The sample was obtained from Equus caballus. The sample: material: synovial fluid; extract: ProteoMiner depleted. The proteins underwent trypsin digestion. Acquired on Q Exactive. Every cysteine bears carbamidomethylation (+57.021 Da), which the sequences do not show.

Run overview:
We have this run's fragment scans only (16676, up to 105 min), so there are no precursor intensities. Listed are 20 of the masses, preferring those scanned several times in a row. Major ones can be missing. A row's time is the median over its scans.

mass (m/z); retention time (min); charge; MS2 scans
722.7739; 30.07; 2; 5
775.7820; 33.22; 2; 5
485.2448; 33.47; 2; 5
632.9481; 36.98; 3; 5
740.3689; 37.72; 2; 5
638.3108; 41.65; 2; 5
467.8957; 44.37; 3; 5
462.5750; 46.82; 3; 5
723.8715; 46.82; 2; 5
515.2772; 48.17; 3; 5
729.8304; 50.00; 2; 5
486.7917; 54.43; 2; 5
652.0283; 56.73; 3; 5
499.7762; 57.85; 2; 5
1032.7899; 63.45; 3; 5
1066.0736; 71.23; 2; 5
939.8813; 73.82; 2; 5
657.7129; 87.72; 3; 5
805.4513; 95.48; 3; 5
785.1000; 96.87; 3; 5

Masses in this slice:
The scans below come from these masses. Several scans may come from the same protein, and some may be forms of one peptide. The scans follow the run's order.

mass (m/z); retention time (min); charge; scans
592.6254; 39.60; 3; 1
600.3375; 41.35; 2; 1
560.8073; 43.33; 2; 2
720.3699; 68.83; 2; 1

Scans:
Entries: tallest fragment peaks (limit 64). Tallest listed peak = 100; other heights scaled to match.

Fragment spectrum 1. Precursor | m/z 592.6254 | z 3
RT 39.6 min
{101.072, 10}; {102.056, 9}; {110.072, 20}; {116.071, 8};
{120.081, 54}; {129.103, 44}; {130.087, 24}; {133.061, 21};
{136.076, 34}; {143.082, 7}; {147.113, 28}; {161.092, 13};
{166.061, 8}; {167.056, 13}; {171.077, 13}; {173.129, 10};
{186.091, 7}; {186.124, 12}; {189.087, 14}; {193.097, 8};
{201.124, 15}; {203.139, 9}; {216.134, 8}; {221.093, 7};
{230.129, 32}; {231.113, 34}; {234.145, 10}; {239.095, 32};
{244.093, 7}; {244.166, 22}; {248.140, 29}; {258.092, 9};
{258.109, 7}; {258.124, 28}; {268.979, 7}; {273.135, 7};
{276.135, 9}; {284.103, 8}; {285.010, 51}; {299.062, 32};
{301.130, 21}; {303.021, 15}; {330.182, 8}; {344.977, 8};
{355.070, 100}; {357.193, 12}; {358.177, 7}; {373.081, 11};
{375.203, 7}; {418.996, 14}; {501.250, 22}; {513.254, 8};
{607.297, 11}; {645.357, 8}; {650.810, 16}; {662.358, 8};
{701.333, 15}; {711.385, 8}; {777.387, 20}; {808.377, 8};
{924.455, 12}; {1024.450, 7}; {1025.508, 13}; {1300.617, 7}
Matches:
1. QFVTSSTTFN[Deamidated]RGGSASK (near certain, 98%)
From: Fibrinogen alpha chain (FGA, A0A3Q2HTG2)
Marked peaks:
{101.072, 10} (a1); {102.056, 9} (unknown); {110.072, 20} (unknown); {116.071, 8} (unknown);
{120.081, 54} (immonium F); {129.103, 44} (y1-H2O); {130.087, 24} (y1-NH3); {133.061, 21} (unknown);
{136.076, 34} (unknown); {143.082, 7} (unknown); {147.113, 28} (y1); {161.092, 13} (unknown);
{166.061, 8} (unknown); {167.056, 13} (unknown); {171.077, 13} (unknown); {173.129, 10} (unknown);
{186.091, 7} (unknown); {186.124, 12} (unknown); {189.087, 14} (unknown); {193.097, 8} (unknown);
{201.124, 15} (unknown); {203.139, 9} (unknown); {216.134, 8} (y2-H2O); {221.093, 7} (unknown);
{230.129, 32} (unknown); {231.113, 34} (unknown); {234.145, 10} (y2); {239.095, 32} (unknown);
{244.093, 7} (unknown); {244.166, 22} (unknown); {248.140, 29} (a2); {258.092, 9} (unknown);
{258.109, 7} (unknown); {258.124, 28} (b2-H2O); {268.979, 7} (unknown); {273.135, 7} (unknown);
{276.135, 9} (b2); {284.103, 8} (unknown); {285.010, 51} (unknown); {299.062, 32} (unknown);
{301.130, 21} (unknown); {303.021, 15} (unknown); {330.182, 8} (unknown); {344.977, 8} (unknown);
{355.070, 100} (unknown); {357.193, 12} (b3-H2O); {358.177, 7} (b3-NH3); {373.081, 11} (unknown);
{375.203, 7} (b3); {418.996, 14} (unknown); {501.250, 22} (unknown); {513.254, 8} (y10^2);
{607.297, 11} (y12^2); {645.357, 8} (unknown); {650.810, 16} (y13^2); {662.358, 8} (y7);
{701.333, 15} (y14^2); {711.385, 8} (unknown); {777.387, 20} (y8); {808.377, 8} (unknown);
{924.455, 12} (y9); {1024.450, 7} (unknown); {1025.508, 13} (y10); {1300.617, 7} (y13)

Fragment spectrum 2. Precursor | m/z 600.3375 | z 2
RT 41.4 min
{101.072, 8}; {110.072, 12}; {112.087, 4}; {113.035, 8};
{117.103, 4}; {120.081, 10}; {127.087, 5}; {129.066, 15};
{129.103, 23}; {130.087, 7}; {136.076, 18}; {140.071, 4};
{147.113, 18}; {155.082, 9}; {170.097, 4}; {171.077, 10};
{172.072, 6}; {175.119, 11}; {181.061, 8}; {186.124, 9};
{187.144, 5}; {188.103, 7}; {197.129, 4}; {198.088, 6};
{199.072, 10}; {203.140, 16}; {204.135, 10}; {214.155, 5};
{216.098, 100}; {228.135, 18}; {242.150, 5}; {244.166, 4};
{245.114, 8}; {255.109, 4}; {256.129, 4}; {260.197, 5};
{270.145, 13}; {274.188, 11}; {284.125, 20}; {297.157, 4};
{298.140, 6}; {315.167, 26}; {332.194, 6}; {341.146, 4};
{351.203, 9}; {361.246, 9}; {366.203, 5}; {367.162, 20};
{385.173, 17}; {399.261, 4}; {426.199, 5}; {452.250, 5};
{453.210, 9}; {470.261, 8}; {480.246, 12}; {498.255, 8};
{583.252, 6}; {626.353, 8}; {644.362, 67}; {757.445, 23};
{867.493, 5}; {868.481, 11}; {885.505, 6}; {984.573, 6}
Matches:
1. TNVQLPGETIK (near certain, 99%)
From: Versican core protein (VCAN, A0A5F5PVK6)
Marked peaks:
{101.072, 8} (immonium Q); {110.072, 12} (unknown); {112.087, 4} (unknown); {113.035, 8} (unknown);
{117.103, 4} (unknown); {120.081, 10} (unknown); {127.087, 5} (internal-PG-CO); {129.066, 15} (unknown);
{129.103, 23} (y1-H2O); {130.087, 7} (y1-NH3); {136.076, 18} (unknown); {140.071, 4} (unknown);
{147.113, 18} (y1); {155.082, 9} (internal-PG); {170.097, 4} (unknown); {171.077, 10} (unknown);
{172.072, 6} (unknown); {175.119, 11} (unknown); {181.061, 8} (unknown); {186.124, 9} (unknown);
{187.144, 5} (unknown); {188.103, 7} (a2); {197.129, 4} (unknown); {198.088, 6} (b2-H2O);
{199.072, 10} (b2-NH3); {203.140, 16} (unknown); {204.135, 10} (unknown); {214.155, 5} (internal-QL-CO);
{216.098, 100} (b2); {228.135, 18} (internal-VQ); {242.150, 5} (internal-QL); {244.166, 4} (unknown);
{245.114, 8} (unknown); {255.109, 4} (unknown); {256.129, 4} (unknown); {260.197, 5} (y2);
{270.145, 13} (unknown); {274.188, 11} (unknown); {284.125, 20} (internal-PGE); {297.157, 4} (b3-H2O);
{298.140, 6} (b3-NH3); {315.167, 26} (b3); {332.194, 6} (unknown); {341.146, 4} (unknown);
{351.203, 9} (unknown); {361.246, 9} (y3); {366.203, 5} (unknown); {367.162, 20} (unknown);
{385.173, 17} (internal-PGET); {399.261, 4} (unknown); {426.199, 5} (b4-NH3); {452.250, 5} (unknown);
{453.210, 9} (unknown); {470.261, 8} (unknown); {480.246, 12} (unknown); {498.255, 8} (internal-PGETI);
{583.252, 6} (unknown); {626.353, 8} (y6-H2O); {644.362, 67} (y6); {757.445, 23} (y7);
{867.493, 5} (y8-H2O); {868.481, 11} (y8-NH3); {885.505, 6} (y8); {984.573, 6} (y9)

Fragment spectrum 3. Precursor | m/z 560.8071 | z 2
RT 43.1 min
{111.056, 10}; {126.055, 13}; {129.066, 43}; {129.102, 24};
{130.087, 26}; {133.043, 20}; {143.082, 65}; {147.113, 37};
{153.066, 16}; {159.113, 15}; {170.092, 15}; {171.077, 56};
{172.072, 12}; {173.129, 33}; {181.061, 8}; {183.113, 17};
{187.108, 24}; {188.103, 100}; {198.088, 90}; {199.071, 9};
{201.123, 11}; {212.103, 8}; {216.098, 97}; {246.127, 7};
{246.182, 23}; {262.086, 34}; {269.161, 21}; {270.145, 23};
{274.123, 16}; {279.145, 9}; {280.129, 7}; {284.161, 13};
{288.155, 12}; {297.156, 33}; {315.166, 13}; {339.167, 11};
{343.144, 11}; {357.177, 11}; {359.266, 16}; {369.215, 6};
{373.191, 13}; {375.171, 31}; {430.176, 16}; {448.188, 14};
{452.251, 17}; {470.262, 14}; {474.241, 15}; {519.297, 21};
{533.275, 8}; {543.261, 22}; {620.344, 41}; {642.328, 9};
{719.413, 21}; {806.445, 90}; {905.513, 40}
Matches:
1. NTVSVTCLVK (near certain, 99%)
From: Immunoglobulin heavy constant mu (IGHM, H9GZQ9)
Marked peaks:
{111.056, 10} (unknown); {126.055, 13} (unknown); {129.066, 43} (unknown); {129.102, 24} (y1-H2O);
{130.087, 26} (y1-NH3); {133.043, 20} (immonium C(cam)); {143.082, 65} (unknown); {147.113, 37} (y1);
{153.066, 16} (unknown); {159.113, 15} (internal-VS-CO); {170.092, 15} (unknown); {171.077, 56} (unknown);
{172.072, 12} (unknown); {173.129, 33} (internal-TV-CO); {181.061, 8} (unknown); {183.113, 17} (internal-TV-H2O);
{187.108, 24} (internal-VS); {188.103, 100} (a2); {198.088, 90} (b2-H2O); {199.071, 9} (b2-NH3);
{201.123, 11} (internal-TV); {212.103, 8} (unknown); {216.098, 97} (b2); {246.127, 7} (internal-CL-CO);
{246.182, 23} (y2); {262.086, 34} (internal-TC); {269.161, 21} (unknown); {270.145, 23} (internal-TVS-H2O);
{274.123, 16} (internal-CL); {279.145, 9} (unknown); {280.129, 7} (unknown); {284.161, 13} (unknown);
{288.155, 12} (internal-TVS); {297.156, 33} (b3-H2O); {315.166, 13} (b3); {339.167, 11} (unknown);
{343.144, 11} (unknown); {357.177, 11} (unknown); {359.266, 16} (y3); {369.215, 6} (unknown);
{373.191, 13} (internal-CLV); {375.171, 31} (internal-TCL); {430.176, 16} (unknown); {448.188, 14} (internal-SVTC);
{452.251, 17} (unknown); {470.262, 14} (unknown); {474.241, 15} (internal-VTCL); {519.297, 21} (y4);
{533.275, 8} (unknown); {543.261, 22} (unknown); {620.344, 41} (y5); {642.328, 9} (unknown);
{719.413, 21} (y6); {806.445, 90} (y7); {905.513, 40} (y8)

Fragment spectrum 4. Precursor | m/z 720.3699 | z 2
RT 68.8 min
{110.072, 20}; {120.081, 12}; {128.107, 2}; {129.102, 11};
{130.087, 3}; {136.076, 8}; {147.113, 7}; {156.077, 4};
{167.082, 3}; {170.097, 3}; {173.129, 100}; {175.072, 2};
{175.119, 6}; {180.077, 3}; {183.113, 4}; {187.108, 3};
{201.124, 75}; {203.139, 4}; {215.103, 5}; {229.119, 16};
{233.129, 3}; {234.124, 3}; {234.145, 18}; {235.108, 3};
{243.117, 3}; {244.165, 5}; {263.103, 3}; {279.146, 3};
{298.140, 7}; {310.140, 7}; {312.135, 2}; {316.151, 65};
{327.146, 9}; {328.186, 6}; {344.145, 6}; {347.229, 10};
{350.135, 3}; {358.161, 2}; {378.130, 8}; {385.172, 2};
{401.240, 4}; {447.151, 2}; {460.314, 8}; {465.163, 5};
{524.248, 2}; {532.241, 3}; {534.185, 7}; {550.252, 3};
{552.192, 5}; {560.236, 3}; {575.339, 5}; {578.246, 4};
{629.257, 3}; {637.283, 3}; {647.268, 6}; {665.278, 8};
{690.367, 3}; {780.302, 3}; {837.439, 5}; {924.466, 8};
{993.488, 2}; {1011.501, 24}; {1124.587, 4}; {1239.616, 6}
Matches:
1. SLDISSFDDLISK (near certain, 99%)
From: BPI fold containing family A member 2 (BPIFA2, F7DU87)
Marked peaks:
{110.072, 20} (unknown); {120.081, 12} (immonium F); {128.107, 2} (unknown); {129.102, 11} (y1-H2O);
{130.087, 3} (y1-NH3); {136.076, 8} (unknown); {147.113, 7} (y1); {156.077, 4} (unknown);
{167.082, 3} (unknown); {170.097, 3} (unknown); {173.129, 100} (a2); {175.072, 2} (internal-SS);
{175.119, 6} (unknown); {180.077, 3} (unknown); {183.113, 4} (b2-H2O); {187.108, 3} (unknown);
{201.124, 75} (b2); {203.139, 4} (unknown); {215.103, 5} (unknown); {229.119, 16} (internal-LD);
{233.129, 3} (unknown); {234.124, 3} (unknown); {234.145, 18} (y2); {235.108, 3} (internal-SF);
{243.117, 3} (unknown); {244.165, 5} (unknown); {263.103, 3} (internal-FD); {279.146, 3} (unknown);
{298.140, 7} (b3-H2O); {310.140, 7} (unknown); {312.135, 2} (unknown); {316.151, 65} (b3);
{327.146, 9} (unknown); {328.186, 6} (unknown); {344.145, 6} (internal-DDL); {347.229, 10} (y3);
{350.135, 3} (internal-SFD); {358.161, 2} (unknown); {378.130, 8} (internal-FDD); {385.172, 2} (unknown);
{401.240, 4} (unknown); {447.151, 2} (unknown); {460.314, 8} (y4); {465.163, 5} (internal-SFDD);
{524.248, 2} (unknown); {532.241, 3} (unknown); {534.185, 7} (unknown); {550.252, 3} (unknown);
{552.192, 5} (unknown); {560.236, 3} (unknown); {575.339, 5} (y5); {578.246, 4} (unknown);
{629.257, 3} (unknown); {637.283, 3} (unknown); {647.268, 6} (unknown); {665.278, 8} (unknown);
{690.367, 3} (y6); {780.302, 3} (unknown); {837.439, 5} (y7); {924.466, 8} (y8);
{993.488, 2} (y9-H2O); {1011.501, 24} (y9); {1124.587, 4} (y10); {1239.616, 6} (y11)

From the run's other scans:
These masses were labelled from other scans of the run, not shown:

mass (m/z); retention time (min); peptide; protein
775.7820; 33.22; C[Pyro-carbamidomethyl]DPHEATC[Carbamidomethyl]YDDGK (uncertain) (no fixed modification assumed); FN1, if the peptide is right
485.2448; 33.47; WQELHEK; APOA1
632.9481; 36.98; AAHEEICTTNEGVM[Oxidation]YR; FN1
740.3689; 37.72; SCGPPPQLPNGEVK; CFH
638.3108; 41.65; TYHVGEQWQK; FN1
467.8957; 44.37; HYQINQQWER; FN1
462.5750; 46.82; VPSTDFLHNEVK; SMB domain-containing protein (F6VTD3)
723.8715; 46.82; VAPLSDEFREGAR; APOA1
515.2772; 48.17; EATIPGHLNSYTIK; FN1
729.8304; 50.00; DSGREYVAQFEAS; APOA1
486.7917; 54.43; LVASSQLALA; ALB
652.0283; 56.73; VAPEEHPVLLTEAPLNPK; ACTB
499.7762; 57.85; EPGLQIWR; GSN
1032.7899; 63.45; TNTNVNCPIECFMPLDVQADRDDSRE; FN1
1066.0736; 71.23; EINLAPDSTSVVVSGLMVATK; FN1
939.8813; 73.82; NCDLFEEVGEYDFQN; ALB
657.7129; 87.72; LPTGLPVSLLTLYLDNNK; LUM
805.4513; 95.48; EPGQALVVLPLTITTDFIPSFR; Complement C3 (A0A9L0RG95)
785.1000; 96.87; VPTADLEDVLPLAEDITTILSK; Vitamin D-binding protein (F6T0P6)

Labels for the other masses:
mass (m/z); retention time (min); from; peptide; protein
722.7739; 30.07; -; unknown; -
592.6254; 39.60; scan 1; QFVTSSTTFN[Deamidated]RGGSASK; FGA
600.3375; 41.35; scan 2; TNVQLPGETIK; VCAN
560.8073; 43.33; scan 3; NTVSVTCLVK; IGHM
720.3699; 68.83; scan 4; SLDISSFDDLISK; BPIFA2